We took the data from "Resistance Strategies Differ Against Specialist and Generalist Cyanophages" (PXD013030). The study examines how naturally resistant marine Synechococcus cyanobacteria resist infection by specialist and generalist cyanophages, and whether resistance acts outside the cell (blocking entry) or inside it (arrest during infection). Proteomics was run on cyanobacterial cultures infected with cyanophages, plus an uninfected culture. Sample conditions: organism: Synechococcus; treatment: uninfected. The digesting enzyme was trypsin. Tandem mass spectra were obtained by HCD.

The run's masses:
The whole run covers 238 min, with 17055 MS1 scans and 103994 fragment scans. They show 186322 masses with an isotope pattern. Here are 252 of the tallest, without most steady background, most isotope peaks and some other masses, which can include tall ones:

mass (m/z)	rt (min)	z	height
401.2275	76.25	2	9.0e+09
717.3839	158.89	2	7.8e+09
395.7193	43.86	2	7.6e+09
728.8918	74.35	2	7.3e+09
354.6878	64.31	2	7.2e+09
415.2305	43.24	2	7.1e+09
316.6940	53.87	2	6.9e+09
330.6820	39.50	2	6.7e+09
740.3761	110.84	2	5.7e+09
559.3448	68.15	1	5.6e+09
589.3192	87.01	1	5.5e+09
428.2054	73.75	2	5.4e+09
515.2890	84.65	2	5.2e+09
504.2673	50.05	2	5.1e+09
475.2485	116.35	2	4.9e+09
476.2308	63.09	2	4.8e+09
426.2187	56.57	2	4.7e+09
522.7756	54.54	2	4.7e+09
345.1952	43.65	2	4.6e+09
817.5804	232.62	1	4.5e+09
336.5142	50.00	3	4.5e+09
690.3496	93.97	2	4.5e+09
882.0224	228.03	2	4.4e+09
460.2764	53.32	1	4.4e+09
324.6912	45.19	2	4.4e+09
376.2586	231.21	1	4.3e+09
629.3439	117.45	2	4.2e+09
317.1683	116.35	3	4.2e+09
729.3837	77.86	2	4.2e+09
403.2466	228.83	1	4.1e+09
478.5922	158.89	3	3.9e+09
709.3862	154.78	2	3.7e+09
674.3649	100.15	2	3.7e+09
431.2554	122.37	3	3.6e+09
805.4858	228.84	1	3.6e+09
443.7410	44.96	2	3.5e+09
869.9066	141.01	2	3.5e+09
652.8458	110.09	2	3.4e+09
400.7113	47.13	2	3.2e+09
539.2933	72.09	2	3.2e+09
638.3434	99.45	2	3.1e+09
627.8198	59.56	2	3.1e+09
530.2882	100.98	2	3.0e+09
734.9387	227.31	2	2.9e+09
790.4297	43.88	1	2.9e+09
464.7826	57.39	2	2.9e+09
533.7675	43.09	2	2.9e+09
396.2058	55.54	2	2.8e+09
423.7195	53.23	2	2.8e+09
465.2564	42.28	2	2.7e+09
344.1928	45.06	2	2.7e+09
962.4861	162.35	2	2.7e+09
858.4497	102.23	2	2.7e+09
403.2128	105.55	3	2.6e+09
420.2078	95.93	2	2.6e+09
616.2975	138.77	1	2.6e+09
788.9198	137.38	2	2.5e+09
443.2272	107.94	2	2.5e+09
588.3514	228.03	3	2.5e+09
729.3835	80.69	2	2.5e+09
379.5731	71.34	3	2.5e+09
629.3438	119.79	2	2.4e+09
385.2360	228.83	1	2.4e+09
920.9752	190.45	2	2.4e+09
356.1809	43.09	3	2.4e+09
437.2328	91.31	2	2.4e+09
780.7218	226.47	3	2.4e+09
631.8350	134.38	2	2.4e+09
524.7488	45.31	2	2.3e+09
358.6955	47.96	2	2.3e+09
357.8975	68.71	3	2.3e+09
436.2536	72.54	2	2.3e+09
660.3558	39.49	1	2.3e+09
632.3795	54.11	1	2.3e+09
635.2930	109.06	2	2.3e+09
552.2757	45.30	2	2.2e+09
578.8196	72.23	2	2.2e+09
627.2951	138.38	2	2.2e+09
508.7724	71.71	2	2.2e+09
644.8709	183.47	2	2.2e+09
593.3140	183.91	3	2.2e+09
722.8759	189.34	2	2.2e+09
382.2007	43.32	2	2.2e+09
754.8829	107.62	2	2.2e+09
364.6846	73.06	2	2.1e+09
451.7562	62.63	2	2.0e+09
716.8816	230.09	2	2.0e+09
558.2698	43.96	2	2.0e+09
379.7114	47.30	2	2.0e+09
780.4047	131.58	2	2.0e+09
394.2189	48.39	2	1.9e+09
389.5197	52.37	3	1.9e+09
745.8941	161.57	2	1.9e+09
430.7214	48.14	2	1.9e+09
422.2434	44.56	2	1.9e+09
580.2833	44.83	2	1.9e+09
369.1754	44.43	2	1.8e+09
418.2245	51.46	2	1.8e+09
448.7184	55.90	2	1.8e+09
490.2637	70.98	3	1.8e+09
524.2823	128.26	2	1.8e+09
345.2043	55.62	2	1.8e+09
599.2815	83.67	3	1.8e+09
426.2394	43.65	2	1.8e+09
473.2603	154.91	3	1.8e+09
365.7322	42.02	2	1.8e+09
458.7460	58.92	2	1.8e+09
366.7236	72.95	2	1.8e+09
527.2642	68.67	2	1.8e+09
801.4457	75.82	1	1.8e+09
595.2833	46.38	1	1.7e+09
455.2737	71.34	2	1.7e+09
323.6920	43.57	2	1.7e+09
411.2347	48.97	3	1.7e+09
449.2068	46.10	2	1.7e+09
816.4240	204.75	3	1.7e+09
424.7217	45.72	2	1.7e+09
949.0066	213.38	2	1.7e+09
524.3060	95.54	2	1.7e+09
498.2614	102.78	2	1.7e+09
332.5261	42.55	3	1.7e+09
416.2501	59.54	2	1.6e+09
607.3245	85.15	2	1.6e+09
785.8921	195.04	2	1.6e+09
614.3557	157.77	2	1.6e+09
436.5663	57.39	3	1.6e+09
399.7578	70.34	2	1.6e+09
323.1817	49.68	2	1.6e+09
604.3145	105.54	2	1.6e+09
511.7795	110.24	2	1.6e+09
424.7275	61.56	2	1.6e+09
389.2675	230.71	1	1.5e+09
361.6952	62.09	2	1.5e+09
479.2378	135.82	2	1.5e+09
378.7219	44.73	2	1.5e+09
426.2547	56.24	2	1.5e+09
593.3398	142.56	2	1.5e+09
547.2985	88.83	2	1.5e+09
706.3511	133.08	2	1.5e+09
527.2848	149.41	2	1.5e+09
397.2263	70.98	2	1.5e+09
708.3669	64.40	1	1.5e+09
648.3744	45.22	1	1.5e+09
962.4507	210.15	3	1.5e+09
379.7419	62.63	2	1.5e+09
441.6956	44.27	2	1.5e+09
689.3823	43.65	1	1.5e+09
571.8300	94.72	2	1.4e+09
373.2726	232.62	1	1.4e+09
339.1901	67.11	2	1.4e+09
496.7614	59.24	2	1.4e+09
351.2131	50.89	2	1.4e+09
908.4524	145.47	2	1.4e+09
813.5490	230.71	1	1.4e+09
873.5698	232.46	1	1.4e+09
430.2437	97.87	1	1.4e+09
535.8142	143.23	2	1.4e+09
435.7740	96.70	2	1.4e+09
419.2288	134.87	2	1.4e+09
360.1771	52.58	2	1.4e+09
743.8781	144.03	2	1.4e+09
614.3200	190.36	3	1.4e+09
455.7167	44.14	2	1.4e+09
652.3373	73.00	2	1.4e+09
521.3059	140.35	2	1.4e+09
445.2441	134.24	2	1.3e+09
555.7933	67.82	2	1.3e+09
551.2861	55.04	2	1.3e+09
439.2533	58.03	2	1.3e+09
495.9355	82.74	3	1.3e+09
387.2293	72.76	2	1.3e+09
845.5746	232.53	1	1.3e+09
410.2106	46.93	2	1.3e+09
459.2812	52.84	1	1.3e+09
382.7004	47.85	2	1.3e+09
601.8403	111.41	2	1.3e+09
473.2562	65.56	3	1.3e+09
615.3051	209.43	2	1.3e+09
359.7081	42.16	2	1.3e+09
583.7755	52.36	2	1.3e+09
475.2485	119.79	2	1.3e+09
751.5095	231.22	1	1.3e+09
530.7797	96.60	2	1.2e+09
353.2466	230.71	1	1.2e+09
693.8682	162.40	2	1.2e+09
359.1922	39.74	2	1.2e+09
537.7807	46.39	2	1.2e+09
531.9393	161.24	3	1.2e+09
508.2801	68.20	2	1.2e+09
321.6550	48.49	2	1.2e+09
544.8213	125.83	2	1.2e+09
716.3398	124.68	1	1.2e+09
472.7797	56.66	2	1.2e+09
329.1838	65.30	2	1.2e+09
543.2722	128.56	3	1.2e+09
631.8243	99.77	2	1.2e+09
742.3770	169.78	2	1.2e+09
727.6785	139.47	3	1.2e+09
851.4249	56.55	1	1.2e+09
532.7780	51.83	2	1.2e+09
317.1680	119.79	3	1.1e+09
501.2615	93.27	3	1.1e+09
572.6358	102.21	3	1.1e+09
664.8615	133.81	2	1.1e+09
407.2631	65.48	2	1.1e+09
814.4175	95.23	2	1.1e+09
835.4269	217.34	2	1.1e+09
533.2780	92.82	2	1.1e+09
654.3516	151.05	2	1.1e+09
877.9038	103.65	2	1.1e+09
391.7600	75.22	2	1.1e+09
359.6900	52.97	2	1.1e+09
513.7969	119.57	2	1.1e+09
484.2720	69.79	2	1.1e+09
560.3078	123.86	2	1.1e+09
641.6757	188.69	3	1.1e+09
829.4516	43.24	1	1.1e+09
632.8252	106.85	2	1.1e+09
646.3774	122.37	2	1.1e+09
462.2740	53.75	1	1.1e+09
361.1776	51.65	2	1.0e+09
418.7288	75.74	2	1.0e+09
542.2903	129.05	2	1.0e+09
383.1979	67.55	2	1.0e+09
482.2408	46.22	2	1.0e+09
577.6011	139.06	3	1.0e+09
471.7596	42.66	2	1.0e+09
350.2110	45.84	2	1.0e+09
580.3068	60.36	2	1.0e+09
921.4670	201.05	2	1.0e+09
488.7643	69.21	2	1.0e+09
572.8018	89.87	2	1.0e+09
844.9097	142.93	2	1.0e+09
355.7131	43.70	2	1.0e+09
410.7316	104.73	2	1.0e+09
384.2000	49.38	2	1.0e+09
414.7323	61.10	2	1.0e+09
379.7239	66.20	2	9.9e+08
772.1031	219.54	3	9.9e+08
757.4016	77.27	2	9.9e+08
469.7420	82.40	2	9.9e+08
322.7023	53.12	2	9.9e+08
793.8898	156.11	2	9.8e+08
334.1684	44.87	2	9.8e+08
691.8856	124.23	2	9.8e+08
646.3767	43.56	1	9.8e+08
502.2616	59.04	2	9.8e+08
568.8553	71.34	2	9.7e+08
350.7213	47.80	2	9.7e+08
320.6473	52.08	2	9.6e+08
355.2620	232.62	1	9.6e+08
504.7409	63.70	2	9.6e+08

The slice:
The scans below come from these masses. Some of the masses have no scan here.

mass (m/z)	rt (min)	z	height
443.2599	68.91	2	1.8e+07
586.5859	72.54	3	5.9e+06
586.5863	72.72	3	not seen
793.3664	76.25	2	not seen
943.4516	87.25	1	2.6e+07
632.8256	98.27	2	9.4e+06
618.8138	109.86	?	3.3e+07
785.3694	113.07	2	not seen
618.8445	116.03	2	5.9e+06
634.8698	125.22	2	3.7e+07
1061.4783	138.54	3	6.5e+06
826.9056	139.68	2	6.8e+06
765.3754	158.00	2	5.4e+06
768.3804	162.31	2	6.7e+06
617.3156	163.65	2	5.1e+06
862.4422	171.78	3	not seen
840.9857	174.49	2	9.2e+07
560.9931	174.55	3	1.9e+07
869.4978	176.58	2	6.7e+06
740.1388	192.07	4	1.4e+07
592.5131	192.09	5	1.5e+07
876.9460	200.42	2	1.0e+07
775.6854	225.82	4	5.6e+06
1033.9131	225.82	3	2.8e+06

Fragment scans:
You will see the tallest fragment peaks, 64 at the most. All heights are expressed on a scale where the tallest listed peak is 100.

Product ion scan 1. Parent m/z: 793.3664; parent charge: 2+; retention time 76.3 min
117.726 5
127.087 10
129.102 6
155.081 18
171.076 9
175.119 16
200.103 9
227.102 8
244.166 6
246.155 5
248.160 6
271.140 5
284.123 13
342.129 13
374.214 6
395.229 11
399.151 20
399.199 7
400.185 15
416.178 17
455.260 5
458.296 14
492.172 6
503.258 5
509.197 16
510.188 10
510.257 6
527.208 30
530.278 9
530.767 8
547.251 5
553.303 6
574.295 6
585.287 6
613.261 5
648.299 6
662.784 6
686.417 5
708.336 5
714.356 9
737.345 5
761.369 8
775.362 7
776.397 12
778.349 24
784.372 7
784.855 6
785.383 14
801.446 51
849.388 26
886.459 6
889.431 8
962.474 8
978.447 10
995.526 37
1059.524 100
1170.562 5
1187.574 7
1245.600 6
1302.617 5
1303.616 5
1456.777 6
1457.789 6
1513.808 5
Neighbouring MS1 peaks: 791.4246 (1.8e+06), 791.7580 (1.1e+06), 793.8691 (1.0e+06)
Leading candidate: GPEDQPIAGM(+15.99)AEQAR, near certain
Peak labels: [(1059.524, "y10"), (995.526, "y10-CH4SO"), (527.208, "b5"), (849.388, "y8"), (778.349, "y7"), (399.151, "b4"), (155.081, "b2"), (175.119, "y1"), (509.197, "b5-H2O"), (400.185, "int. AEQA"), (342.129, "int. PED"), (284.123, "b3"), (127.087, "a2"), (510.188, "b5-NH3"), (200.103, "int. QA"), (714.356, "y7-CH4SO"), (227.102, "int. PE"), (962.474, "y9"), (761.369, "precursor-CH4SO(2+)"), (1187.574, "y11"), (374.214, "y3"), (585.287, "y11-H2O(2+)"), (574.295, "y5"), (784.855, "precursor-NH3(2+)"), (1303.616, "y12 13C"), (503.258, "y4"), (737.345, "b7"), (246.155, "y2"), (1170.562, "y11-NH3"), (1302.617, "y12")]

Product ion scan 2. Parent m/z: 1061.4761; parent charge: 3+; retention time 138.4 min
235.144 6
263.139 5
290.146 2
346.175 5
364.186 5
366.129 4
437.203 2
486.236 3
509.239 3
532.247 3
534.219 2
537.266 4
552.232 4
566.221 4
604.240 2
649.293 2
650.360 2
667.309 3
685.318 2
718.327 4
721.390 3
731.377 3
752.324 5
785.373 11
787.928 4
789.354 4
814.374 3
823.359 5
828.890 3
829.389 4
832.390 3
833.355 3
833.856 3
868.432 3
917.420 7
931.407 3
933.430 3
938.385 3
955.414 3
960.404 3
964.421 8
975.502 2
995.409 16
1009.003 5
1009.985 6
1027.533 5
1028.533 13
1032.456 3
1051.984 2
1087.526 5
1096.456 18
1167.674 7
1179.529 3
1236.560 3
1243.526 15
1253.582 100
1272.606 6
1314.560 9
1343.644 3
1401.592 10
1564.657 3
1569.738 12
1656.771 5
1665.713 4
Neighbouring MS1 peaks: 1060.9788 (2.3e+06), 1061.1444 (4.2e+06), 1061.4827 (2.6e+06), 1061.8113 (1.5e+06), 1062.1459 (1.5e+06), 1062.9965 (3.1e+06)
Leading candidate: no peptide assigned

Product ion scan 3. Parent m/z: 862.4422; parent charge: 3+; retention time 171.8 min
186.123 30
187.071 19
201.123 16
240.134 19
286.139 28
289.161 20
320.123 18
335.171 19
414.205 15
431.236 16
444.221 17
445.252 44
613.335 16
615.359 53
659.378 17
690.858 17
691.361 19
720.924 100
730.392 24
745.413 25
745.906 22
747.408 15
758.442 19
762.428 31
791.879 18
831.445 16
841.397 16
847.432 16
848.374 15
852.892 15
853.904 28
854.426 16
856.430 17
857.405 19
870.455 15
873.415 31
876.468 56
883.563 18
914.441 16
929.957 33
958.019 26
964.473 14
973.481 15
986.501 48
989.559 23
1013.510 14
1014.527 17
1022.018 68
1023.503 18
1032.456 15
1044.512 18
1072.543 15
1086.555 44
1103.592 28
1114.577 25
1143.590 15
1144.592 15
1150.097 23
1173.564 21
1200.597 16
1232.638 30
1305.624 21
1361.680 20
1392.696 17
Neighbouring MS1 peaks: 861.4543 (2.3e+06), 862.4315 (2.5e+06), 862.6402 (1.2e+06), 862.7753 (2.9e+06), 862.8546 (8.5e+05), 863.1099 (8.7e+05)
Leading candidate: GKNNPSFTPHLDTGDFVVVVNAEK, very likely
Peak labels: [(1086.555, "y20(2+)"), (186.123, "b2"), (758.442, "y7"), (856.430, "precursor-H2O(3+)"), (1392.696, "y13"), (659.378, "y6"), (914.441, "b17(2+)"), (1200.597, "y22(2+)"), (870.455, "y16(2+)"), (414.205, "b4"), (1143.590, "y21(2+)"), (1013.510, "b19(2+)")]

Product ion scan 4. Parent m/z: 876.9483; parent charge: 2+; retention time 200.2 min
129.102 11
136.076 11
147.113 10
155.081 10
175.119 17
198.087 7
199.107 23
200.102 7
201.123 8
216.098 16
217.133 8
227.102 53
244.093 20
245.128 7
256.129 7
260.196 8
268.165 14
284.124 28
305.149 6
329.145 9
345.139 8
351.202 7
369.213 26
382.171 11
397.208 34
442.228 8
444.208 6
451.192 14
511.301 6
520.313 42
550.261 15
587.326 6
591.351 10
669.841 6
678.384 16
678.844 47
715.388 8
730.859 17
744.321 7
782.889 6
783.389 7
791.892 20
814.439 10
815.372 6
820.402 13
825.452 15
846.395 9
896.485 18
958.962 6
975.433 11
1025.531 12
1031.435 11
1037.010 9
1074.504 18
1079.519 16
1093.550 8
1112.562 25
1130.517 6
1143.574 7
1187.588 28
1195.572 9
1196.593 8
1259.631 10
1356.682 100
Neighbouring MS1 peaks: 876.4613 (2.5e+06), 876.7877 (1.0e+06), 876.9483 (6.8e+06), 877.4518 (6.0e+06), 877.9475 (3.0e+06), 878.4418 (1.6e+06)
Leading candidate: LGPEPFSEAFSAPYLK, near certain
Peak labels: [(1356.682, "y12"), (227.102, "int. PE"), (678.844, "y12(2+)"), (520.313, "y4"), (397.208, "b4"), (284.124, "int. GPE"), (369.213, "a4"), (1112.562, "y10"), (199.107, "int. PE-CO"), (791.892, "y14(2+)"), (896.485, "y8"), (678.384, "y6"), (825.452, "y7"), (268.165, "b3"), (820.402, "y15(2+)"), (1025.531, "y9"), (136.076, "imm Y"), (129.102, "y1-H2O"), (155.081, "int. GP"), (591.351, "y5"), (1259.631, "y11"), (147.113, "y1"), (217.133, "int. PF-CO"), (260.196, "y2"), (245.128, "int. PF"), (783.389, "y14-H2O(2+) 13C"), (256.129, "int. SAP"), (782.889, "y14-H2O(2+)"), (669.841, "y12-H2O(2+)")]

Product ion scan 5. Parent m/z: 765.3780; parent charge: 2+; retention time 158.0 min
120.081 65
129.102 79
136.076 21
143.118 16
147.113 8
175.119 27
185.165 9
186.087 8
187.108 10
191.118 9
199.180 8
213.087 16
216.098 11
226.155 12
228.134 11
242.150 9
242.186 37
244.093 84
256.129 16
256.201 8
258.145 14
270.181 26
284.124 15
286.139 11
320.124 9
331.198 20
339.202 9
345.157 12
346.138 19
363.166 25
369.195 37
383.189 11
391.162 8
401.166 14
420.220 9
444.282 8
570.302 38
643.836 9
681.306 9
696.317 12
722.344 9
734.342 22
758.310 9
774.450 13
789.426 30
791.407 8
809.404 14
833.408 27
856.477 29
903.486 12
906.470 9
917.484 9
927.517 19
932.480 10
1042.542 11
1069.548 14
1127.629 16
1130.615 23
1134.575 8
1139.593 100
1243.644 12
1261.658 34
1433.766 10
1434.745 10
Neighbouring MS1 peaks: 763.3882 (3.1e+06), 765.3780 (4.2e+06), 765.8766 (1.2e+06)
Leading candidate: unknown

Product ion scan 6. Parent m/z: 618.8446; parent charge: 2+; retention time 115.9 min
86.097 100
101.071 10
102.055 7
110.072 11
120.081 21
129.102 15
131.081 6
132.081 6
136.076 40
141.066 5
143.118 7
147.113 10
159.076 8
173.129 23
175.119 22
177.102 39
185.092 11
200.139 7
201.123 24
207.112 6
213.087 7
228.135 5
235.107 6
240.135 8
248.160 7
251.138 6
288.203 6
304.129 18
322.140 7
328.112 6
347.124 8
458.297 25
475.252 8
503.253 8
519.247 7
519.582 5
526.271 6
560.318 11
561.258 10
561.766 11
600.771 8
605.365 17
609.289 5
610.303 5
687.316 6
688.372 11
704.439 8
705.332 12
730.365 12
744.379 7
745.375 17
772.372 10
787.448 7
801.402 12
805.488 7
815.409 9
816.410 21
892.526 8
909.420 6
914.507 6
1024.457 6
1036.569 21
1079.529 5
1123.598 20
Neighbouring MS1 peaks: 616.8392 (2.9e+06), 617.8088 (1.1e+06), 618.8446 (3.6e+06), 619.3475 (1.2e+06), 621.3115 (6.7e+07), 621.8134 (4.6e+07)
Leading candidate: ISGSSTVFPITK, near certain
Peak labels: [(86.097, "imm L/I"), (458.297, "y4"), (201.123, "b2"), (173.129, "a2"), (1036.569, "y10"), (120.081, "imm F"), (1123.598, "y11"), (605.365, "y5"), (129.102, "y1-H2O"), (147.113, "y1"), (704.439, "y6"), (240.135, "b3-H2O"), (805.488, "y7"), (248.160, "y2")]

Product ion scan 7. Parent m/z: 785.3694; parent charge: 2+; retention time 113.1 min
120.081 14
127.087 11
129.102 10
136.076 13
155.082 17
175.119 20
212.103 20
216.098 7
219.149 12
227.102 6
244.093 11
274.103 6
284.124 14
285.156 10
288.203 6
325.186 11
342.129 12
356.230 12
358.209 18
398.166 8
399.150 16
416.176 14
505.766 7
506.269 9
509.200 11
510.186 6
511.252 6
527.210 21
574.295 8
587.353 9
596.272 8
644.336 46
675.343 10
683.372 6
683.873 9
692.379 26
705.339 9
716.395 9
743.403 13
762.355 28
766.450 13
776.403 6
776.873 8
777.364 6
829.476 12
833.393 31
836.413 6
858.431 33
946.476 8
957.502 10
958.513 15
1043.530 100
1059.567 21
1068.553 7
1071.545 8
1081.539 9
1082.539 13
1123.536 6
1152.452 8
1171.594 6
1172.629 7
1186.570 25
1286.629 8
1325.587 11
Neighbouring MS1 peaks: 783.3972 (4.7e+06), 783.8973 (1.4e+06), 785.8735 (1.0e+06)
Against scan 1, this peptide measures about 15.99 Da lighter. Recurring here: that scan's b2, b3, b4, b5, y1 and y5. Moved by the same mass: scan 1's y7 to 762.355, y8 to 833.393, y9 to 946.476, y10 to 1043.530, y11 to 1171.594.
Leading candidate: GPEDQPIAGMAEQAR, near certain
Peak labels: [(1043.530, "y10"), (833.393, "y8"), (762.355, "y7"), (527.210, "b5"), (175.119, "y1"), (155.082, "b2"), (399.150, "b4"), (284.124, "b3"), (342.129, "int. PED"), (509.200, "b5-H2O"), (127.087, "a2"), (705.339, "y6"), (946.476, "y9"), (574.295, "y5"), (510.186, "b5-NH3"), (1171.594, "y11")]

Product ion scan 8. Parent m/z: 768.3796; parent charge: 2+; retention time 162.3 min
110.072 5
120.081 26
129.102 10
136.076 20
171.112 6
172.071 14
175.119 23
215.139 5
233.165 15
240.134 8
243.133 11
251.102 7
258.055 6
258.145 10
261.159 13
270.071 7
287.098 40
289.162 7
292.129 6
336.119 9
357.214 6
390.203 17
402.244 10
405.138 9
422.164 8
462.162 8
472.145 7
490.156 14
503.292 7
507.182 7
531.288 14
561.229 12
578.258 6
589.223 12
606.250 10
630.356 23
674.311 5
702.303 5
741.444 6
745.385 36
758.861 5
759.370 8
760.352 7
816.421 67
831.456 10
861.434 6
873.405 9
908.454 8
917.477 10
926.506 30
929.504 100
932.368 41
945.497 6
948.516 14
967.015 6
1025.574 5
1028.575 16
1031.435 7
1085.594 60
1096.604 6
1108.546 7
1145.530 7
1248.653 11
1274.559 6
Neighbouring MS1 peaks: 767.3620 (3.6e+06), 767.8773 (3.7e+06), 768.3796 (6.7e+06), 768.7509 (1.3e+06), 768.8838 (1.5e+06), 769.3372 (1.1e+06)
Leading candidate: GNDYGVLADVELNR with an M+1 precursor, near certain
Peak labels: [(929.504, "y8"), (816.421, "y7"), (1085.594, "y10"), (287.098, "b3"), (745.385, "y6"), (630.356, "y5"), (175.119, "y1"), (136.076, "imm Y"), (1028.575, "y9"), (172.071, "b2"), (490.156, "b5-NH3"), (531.288, "y4"), (589.223, "b6-NH3"), (243.133, "int. EL"), (1248.653, "y11"), (606.250, "b6"), (402.244, "y3"), (336.119, "int. DYG"), (759.370, "precursor-NH3(2+)"), (270.071, "b3-NH3"), (507.182, "b5"), (289.162, "y2"), (578.258, "a6"), (702.303, "b7-NH3"), (215.139, "int. EL-CO")]

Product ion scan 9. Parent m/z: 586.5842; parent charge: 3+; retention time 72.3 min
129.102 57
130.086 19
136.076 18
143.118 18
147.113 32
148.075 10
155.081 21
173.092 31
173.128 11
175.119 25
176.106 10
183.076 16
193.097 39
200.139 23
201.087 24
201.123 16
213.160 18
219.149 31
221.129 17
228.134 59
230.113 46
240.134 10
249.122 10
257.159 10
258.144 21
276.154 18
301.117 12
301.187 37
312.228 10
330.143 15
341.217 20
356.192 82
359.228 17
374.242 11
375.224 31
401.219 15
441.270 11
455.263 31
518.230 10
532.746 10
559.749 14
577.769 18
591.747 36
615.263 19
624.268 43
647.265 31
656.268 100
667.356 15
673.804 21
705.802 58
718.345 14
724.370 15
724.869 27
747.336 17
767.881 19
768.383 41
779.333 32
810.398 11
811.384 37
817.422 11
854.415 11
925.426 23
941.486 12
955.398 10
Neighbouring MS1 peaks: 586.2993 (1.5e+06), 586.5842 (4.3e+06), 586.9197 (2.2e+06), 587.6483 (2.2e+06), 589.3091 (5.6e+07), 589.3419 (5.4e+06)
Leading candidate: EAFVEM(+15.99)C(+57.02)DDRDVQK, near certain
Peak labels: [(656.268, "y10(2+)"), (705.802, "y11(2+)"), (129.102, "y1-H2O"), (624.268, "y10-CH4SO(2+)"), (591.747, "y9(2+)"), (147.113, "y1"), (779.333, "y12(2+)"), (173.092, "a2"), (647.265, "y10-H2O(2+)"), (201.087, "b2"), (258.144, "y2-NH3"), (673.804, "y11-CH4SO(2+)"), (130.086, "y1-NH3"), (747.336, "y12-CH4SO(2+)"), (183.076, "b2-H2O"), (330.143, "b3-H2O"), (559.749, "y9-CH4SO(2+)"), (374.242, "y3"), (518.230, "y8(2+)"), (257.159, "y2-H2O")]

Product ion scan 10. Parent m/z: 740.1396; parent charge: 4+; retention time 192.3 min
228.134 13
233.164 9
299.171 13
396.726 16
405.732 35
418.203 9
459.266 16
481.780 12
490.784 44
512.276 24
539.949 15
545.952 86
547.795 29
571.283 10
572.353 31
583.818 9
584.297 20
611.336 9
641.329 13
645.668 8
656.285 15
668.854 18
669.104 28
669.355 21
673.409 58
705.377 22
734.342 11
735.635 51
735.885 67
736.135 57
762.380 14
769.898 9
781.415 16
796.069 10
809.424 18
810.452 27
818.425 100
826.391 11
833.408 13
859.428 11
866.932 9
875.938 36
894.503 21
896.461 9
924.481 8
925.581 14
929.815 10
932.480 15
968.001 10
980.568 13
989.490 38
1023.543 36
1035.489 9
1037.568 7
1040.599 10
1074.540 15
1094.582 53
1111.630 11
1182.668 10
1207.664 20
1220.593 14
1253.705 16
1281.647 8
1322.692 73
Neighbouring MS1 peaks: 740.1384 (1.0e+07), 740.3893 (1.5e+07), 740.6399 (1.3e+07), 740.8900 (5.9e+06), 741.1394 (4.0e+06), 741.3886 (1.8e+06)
Leading candidate: GLDERPLLEAIDPEKDADGLHTLNLGR, near certain
Peak labels: [(818.425, "y15(2+)"), (545.952, "y15(3+)"), (1322.692, "b12"), (735.885, "precursor-NH3(4+)"), (736.135, "precursor-NH3(4+) 13C"), (1094.582, "b10"), (735.635, "precursor-H2O(4+)"), (490.784, "y9(2+)"), (989.490, "b18(2+)"), (875.938, "y16(2+)"), (1023.543, "b9"), (405.732, "y7(2+)"), (572.353, "y5"), (547.795, "b10(2+)"), (669.104, "y24(4+) 13C"), (810.452, "y7"), (512.276, "b9(2+)"), (705.377, "y13(2+)"), (669.355, "y24(4+) 13C2"), (894.503, "b8"), (1207.664, "b11"), (584.297, "y16(3+)"), (668.854, "y24(4+)"), (809.424, "y15-H2O(2+)"), (396.726, "y7-H2O(2+)"), (781.415, "b7"), (459.266, "y4"), (1074.540, "b20(2+)"), (932.480, "y17(2+)"), (656.285, "int. PEKDAD"), (762.380, "b21(3+)"), (980.568, "y9"), (641.329, "y12(2+)"), (228.134, "int. LN"), (481.780, "y9-H2O(2+)"), (571.283, "b5"), (796.069, "b22(3+)"), (968.001, "y18(2+)"), (929.815, "y25(3+)"), (769.898, "y14(2+)"), (583.818, "y11(2+)"), (896.461, "b16(2+)"), (866.932, "y16-H2O(2+)"), (645.668, "y18(3+)"), (1281.647, "y12")]

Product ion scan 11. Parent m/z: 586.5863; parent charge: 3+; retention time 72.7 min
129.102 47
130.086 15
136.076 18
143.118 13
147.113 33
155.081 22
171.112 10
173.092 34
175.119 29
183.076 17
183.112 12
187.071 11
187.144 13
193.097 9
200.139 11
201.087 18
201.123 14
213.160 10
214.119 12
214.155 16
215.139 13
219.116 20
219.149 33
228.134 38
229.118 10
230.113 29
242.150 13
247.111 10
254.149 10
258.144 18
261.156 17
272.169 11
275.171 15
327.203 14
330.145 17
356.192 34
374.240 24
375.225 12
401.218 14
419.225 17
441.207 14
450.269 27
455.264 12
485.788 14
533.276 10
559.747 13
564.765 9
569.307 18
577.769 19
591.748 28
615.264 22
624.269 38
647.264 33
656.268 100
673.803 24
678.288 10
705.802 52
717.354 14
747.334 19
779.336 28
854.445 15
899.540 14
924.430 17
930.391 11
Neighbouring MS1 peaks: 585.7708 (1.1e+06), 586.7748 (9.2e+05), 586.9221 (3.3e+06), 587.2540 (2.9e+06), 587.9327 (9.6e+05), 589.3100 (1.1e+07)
The same precursor as scan 9 and at about the same time. Recurring here: scan 9's b2, y1, y3, y9(2+), y10(2+), y11(2+) and y12(2+).
Leading candidate: EAFVEM(+15.99)C(+57.02)DDRDVQK, near certain
Peak labels: [(656.268, "y10(2+)"), (705.802, "y11(2+)"), (129.102, "y1-H2O"), (624.269, "y10-CH4SO(2+)"), (173.092, "a2"), (147.113, "y1"), (647.264, "y10-H2O(2+)"), (779.336, "y12(2+)"), (591.748, "y9(2+)"), (374.240, "y3"), (673.803, "y11-CH4SO(2+)"), (747.334, "y12-CH4SO(2+)"), (201.087, "b2"), (258.144, "y2-NH3"), (183.076, "b2-H2O"), (330.145, "b3-H2O"), (130.086, "y1-NH3"), (275.171, "y2"), (559.747, "y9-CH4SO(2+)")]

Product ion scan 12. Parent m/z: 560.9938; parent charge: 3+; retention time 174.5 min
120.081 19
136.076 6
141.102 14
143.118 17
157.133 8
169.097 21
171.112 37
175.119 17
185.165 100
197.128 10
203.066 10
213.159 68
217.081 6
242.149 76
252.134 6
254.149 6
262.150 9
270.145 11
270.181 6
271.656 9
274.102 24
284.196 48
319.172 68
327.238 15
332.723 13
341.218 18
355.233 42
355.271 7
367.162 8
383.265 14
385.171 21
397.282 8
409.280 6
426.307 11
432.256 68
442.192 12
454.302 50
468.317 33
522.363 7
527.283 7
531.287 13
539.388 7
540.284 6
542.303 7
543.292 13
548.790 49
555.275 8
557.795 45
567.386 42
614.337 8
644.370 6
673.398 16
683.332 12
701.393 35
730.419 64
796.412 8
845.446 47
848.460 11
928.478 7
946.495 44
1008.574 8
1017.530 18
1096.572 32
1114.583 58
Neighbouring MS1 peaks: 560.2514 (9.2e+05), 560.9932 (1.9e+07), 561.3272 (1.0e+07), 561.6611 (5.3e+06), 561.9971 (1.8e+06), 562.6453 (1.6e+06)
Leading candidate: IVAVALPATDGLQLGSR, near certain
Peak labels: [(185.165, "a2"), (242.149, "int. LQ"), (319.172, "y3"), (213.159, "b2"), (432.256, "y4"), (730.419, "y7"), (1114.583, "y11"), (454.302, "b5"), (548.790, "y11-H2O(2+)"), (284.196, "b3"), (845.446, "y8"), (557.795, "y11(2+)"), (946.495, "y9"), (355.233, "int. LQL"), (567.386, "b6"), (171.112, "int. VA"), (1096.572, "y11-H2O"), (274.102, "int. TDG"), (385.171, "int. PATD"), (169.097, "int. PA"), (1017.530, "y10"), (341.218, "int. VAVA"), (143.118, "int. VA-CO"), (175.119, "y1"), (673.398, "y6"), (141.102, "int. PA-CO"), (383.265, "b4"), (543.292, "y5-NH3"), (442.192, "int. PATDG"), (270.145, "int. PAT"), (426.307, "a5"), (262.150, "y2"), (271.656, "y5-H2O(2+)"), (555.275, "int. PATDGL"), (614.337, "y12(2+)"), (1008.574, "b11"), (542.303, "y5-H2O"), (355.271, "a4"), (928.478, "y9-H2O"), (539.388, "a6"), (217.081, "int. TD"), (252.134, "int. PAT-H2O"), (270.181, "int. VAV")]

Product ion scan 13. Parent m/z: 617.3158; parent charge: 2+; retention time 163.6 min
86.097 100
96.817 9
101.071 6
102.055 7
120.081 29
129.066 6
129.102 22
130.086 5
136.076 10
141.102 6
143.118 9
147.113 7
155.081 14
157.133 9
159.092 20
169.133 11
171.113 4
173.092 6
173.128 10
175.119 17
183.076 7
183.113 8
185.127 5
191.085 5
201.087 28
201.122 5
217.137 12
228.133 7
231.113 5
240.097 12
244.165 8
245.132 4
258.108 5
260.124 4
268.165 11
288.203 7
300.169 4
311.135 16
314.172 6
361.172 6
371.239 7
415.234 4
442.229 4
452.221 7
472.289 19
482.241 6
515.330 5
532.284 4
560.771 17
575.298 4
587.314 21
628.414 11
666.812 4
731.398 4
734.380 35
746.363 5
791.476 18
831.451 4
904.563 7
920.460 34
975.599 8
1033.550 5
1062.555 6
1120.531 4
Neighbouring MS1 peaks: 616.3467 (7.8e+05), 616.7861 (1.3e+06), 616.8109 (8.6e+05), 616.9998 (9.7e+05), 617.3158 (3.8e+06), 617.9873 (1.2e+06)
Leading candidate: EAIWFDTPVR, near certain
Peak labels: [(86.097, "imm L/I"), (734.380, "y6"), (920.460, "y7"), (120.081, "imm F"), (201.087, "b2"), (587.314, "y5"), (159.092, "imm W"), (472.289, "y4"), (175.119, "y1"), (157.133, "int. AI-CO"), (371.239, "y3"), (452.221, "y7-NH3(2+)"), (102.055, "a1"), (183.076, "b2-H2O"), (314.172, "b3"), (482.241, "b4-H2O"), (173.092, "a2"), (185.127, "int. AI"), (1033.550, "y8"), (300.169, "int. IW")]

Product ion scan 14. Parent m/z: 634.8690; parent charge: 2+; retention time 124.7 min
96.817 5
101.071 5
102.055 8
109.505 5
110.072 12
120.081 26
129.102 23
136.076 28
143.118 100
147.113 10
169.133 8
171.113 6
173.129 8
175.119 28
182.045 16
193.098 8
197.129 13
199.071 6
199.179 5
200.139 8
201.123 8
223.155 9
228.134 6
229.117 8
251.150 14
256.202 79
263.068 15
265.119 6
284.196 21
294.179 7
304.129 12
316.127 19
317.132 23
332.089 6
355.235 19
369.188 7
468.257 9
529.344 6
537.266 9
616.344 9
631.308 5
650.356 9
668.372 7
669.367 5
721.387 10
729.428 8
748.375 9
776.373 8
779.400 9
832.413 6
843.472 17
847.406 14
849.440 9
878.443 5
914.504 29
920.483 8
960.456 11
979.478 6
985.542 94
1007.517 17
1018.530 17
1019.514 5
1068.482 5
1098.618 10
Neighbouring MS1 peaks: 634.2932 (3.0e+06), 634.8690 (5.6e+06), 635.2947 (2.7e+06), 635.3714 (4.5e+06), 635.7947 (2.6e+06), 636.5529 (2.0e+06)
Leading candidate: (+57.02)-IIAANAEAIVAR, likely
Peak labels: [(143.118, "a1"), (985.542, "y10"), (256.202, "a2"), (914.504, "y9"), (175.119, "y1"), (284.196, "b2"), (355.235, "b3"), (843.472, "y8"), (1098.618, "y11"), (729.428, "y7"), (102.055, "imm E"), (171.113, "b1"), (529.344, "y5")]

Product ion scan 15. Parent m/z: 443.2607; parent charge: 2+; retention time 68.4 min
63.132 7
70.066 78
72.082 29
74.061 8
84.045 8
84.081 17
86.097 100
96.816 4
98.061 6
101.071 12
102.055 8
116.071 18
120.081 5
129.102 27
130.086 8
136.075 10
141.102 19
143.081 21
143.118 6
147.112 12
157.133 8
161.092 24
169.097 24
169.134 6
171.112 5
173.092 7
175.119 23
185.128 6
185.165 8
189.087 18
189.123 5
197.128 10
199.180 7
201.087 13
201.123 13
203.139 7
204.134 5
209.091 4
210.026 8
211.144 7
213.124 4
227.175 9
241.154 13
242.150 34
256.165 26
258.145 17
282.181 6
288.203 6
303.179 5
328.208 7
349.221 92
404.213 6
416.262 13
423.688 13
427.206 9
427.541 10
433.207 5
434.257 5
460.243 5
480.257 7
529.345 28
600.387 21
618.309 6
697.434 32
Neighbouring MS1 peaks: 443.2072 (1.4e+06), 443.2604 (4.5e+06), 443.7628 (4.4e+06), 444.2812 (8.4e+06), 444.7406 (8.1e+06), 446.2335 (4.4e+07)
Leading candidate: STPALIQR, near certain
Peak labels: [(86.097, "imm L/I"), (349.221, "y6(2+)"), (70.066, "imm P"), (242.150, "int. IQ"), (697.434, "y6"), (529.345, "y4"), (161.092, "a2"), (169.097, "int. PA"), (175.119, "y1"), (600.387, "y5"), (141.102, "int. PA-CO"), (189.087, "b2"), (258.145, "a3"), (416.262, "y3"), (101.071, "imm Q"), (227.175, "int. LI"), (84.045, "imm Q-NH3"), (157.133, "int. AL-CO"), (74.061, "imm T"), (199.180, "int. LI-CO"), (282.181, "int. PAL"), (185.128, "int. AL"), (434.257, "precursor-H2O(2+)"), (303.179, "y2")]

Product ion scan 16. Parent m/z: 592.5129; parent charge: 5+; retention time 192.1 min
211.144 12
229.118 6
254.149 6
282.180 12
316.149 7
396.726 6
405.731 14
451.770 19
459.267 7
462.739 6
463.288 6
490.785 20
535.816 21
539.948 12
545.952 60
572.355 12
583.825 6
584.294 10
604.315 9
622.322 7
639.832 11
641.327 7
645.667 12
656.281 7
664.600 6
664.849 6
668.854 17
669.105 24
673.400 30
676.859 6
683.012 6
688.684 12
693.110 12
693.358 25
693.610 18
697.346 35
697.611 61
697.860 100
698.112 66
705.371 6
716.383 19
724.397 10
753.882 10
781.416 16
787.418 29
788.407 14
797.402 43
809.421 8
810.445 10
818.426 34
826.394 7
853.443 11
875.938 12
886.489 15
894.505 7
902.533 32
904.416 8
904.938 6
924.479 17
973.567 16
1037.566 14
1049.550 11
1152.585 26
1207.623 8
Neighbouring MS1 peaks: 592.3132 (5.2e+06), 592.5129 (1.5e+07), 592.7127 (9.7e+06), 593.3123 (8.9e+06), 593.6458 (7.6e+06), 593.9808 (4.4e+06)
Leading candidate: GLDERPLLEAIDPEKDADGLHTLNLGR with an M+1 precursor, near certain
Peak labels: [(545.952, "y15(3+)"), (818.426, "y15(2+)"), (673.400, "y6"), (490.785, "y9(2+)"), (781.416, "b7"), (405.731, "y7(2+)"), (875.938, "y16(2+)"), (645.667, "y18(3+)"), (572.355, "y5"), (688.684, "y19(3+)"), (584.294, "y16(3+)"), (810.445, "y7"), (809.421, "y15-H2O(2+)"), (641.327, "y12(2+)"), (459.267, "y4"), (894.505, "b8"), (583.825, "y11(2+)"), (705.371, "y13(2+)"), (396.726, "y7-H2O(2+)")]

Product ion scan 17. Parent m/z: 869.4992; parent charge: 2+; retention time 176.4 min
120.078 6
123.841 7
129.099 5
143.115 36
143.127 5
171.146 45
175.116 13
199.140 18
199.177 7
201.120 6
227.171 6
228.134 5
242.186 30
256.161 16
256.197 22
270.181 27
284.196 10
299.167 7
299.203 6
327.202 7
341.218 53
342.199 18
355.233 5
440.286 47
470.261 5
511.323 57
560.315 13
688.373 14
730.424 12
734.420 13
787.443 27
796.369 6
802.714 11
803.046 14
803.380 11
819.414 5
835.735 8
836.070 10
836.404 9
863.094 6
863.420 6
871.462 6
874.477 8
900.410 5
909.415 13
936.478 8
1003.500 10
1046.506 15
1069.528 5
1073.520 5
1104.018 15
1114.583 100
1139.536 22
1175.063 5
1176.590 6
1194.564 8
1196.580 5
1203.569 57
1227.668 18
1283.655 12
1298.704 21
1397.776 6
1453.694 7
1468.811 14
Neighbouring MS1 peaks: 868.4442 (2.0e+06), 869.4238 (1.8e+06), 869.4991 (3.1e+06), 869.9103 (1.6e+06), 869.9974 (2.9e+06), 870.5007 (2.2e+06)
Against scan 12, this peptide measures about 57.02 Da heavier. Recurring here: that scan's y7 and y11. Moved by the same mass: scan 12's b2 to 270.181, b3 to 341.218, b4 to 440.286, b5 to 511.323.
Leading candidate: (+57.02)-IVAVALPATDGLQLGSR, likely
Peak labels: [(1114.583, "y11"), (511.323, "b5"), (341.218, "b3"), (440.286, "b4"), (242.186, "a2"), (270.181, "b2"), (1298.704, "y13"), (1227.668, "y12"), (1468.811, "y15"), (560.315, "y5"), (730.424, "y7"), (284.196, "int. VAL"), (1397.776, "y14"), (355.233, "int. LQL")]

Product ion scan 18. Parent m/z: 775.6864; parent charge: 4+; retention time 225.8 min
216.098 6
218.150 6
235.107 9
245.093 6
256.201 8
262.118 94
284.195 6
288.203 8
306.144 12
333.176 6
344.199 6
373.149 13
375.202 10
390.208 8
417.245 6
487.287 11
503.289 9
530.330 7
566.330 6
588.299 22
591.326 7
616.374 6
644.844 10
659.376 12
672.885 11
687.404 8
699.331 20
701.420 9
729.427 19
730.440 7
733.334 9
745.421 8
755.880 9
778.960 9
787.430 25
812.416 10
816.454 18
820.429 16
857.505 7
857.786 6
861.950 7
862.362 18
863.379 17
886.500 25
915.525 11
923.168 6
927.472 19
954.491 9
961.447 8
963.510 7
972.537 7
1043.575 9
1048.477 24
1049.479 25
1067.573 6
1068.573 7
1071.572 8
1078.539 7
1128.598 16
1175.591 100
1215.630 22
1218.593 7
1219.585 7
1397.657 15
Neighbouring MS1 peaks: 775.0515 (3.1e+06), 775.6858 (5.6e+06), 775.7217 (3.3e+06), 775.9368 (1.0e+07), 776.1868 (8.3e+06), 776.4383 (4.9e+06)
Leading candidate: LKPHLQLAETVGGLVSQLSGGQVQELELR, near certain
Peak labels: [(886.500, "y7"), (787.430, "y6"), (1215.630, "y11"), (729.427, "b14(2+)"), (1128.598, "y10"), (659.376, "y5"), (672.885, "b13(2+)"), (778.960, "b15(2+)"), (1043.575, "b21(2+)"), (288.203, "y2"), (1071.572, "y9"), (530.330, "y4"), (417.245, "y3"), (566.330, "b10(2+)")]
Probably mixed in: SFALTALAEAEGISVEDDAVDAK [z=3] - y2 218.150, b2 235.107, b3 306.144, y3 333.176, y7 733.334, y9 961.447, y10 1048.477

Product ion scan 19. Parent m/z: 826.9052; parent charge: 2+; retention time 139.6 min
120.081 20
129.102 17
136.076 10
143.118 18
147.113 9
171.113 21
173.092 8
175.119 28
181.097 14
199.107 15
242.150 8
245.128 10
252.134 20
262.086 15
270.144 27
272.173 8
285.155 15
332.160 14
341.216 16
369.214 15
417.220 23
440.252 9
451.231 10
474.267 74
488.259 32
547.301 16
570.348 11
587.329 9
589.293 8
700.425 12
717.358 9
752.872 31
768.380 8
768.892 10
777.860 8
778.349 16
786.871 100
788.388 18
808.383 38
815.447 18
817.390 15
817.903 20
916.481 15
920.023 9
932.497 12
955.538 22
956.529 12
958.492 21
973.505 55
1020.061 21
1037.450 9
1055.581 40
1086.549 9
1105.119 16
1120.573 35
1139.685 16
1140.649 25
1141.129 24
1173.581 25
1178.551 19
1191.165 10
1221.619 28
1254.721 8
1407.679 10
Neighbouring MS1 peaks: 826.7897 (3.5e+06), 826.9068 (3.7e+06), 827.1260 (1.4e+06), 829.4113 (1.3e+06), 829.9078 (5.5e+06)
Leading candidate: GINM(+15.99)TFGTDLVAGGQR, near certain
Peak labels: [(973.505, "y10"), (1120.573, "y11"), (488.259, "y5"), (175.119, "y1"), (1221.619, "y12"), (417.220, "y4"), (171.113, "b2"), (120.081, "imm F"), (817.903, "precursor-H2O(2+)"), (143.118, "a2"), (341.216, "int. LVAG"), (285.155, "b3"), (916.481, "y9"), (587.329, "y6")]

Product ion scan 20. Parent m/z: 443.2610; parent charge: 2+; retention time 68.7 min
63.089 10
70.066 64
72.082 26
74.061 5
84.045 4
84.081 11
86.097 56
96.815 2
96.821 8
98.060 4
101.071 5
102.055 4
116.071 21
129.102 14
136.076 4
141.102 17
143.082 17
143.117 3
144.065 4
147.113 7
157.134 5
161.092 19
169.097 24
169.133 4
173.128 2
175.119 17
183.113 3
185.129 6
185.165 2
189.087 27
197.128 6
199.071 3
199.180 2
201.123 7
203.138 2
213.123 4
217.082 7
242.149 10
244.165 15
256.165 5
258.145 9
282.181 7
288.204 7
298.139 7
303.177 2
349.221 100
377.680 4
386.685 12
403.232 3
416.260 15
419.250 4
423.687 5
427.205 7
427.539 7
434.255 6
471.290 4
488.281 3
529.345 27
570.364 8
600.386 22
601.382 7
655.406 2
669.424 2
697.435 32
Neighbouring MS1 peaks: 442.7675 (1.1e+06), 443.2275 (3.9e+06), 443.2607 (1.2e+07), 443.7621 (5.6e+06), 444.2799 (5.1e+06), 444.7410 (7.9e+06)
Same precursor as scan 15 and at about the same time. Shared peaks include that scan's b2, y1, y2, y3, y4, y5, y6 and y6(2+).
Leading candidate: STPALIQR, near certain
Peak labels: [(349.221, "y6(2+)"), (70.066, "imm P"), (86.097, "imm L/I"), (697.435, "y6"), (529.345, "y4"), (189.087, "b2"), (169.097, "int. PA"), (600.386, "y5"), (161.092, "a2"), (175.119, "y1"), (141.102, "int. PA-CO"), (416.260, "y3"), (242.149, "int. IQ"), (258.145, "a3"), (282.181, "int. PAL"), (185.129, "int. AL"), (434.255, "precursor-H2O(2+)"), (101.071, "imm Q"), (157.134, "int. AL-CO"), (74.061, "imm T"), (84.045, "imm Q-NH3"), (303.177, "y2")]

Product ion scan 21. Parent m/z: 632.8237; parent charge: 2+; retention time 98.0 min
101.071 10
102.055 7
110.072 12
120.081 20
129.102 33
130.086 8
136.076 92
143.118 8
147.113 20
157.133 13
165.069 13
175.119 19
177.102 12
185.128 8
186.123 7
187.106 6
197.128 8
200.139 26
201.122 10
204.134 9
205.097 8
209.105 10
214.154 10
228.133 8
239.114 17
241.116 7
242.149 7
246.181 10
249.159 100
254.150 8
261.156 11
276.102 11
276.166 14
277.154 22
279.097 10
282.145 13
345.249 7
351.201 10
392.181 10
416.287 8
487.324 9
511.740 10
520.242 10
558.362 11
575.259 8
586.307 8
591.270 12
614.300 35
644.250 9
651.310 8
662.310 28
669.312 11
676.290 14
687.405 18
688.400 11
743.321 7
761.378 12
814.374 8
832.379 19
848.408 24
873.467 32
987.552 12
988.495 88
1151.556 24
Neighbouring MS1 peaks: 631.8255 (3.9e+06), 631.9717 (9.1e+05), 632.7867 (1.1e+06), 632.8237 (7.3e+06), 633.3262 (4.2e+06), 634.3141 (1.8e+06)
Leading candidate: IYN(+0.98)GEEAAAVVK, near certain
Peak labels: [(249.159, "a2"), (136.076, "imm Y"), (988.495, "y10"), (129.102, "y1-H2O"), (873.467, "y9"), (1151.556, "y11"), (277.154, "b2"), (147.113, "y1"), (687.405, "y7"), (558.362, "y6"), (246.181, "y2"), (279.097, "int. YN(+0.98)"), (392.181, "b3"), (487.324, "y5"), (130.086, "y1-NH3"), (416.287, "y4"), (345.249, "y3"), (102.055, "imm E"), (242.149, "int. AAV")]

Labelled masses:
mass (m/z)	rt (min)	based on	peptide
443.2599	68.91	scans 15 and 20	STPALIQR
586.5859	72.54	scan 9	EAFVEM(+15.99)C(+57.02)DDRDVQK
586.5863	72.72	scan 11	EAFVEM(+15.99)C(+57.02)DDRDVQK
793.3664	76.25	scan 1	GPEDQPIAGM(+15.99)AEQAR
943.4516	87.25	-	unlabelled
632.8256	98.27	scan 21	IYN(+0.98)GEEAAAVVK
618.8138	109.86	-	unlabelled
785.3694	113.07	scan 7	GPEDQPIAGMAEQAR
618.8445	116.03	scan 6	ISGSSTVFPITK
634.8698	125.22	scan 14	(+57.02)-IIAANAEAIVAR (uncertain)
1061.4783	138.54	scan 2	unlabelled
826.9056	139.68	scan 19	GINM(+15.99)TFGTDLVAGGQR
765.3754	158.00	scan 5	unlabelled
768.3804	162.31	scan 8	GNDYGVLADVELNR with an M+1 precursor
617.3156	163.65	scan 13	EAIWFDTPVR
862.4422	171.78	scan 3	GKNNPSFTPHLDTGDFVVVVNAEK
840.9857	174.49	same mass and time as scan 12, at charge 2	IVAVALPATDGLQLGSR
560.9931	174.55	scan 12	IVAVALPATDGLQLGSR
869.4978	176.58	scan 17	(+57.02)-IVAVALPATDGLQLGSR (uncertain)
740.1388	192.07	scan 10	GLDERPLLEAIDPEKDADGLHTLNLGR
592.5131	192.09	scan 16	GLDERPLLEAIDPEKDADGLHTLNLGR with an M+1 precursor
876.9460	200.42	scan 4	LGPEPFSEAFSAPYLK
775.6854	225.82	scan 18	LKPHLQLAETVGGLVSQLSGGQVQELELR
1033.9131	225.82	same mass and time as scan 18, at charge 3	LKPHLQLAETVGGLVSQLSGGQVQELELR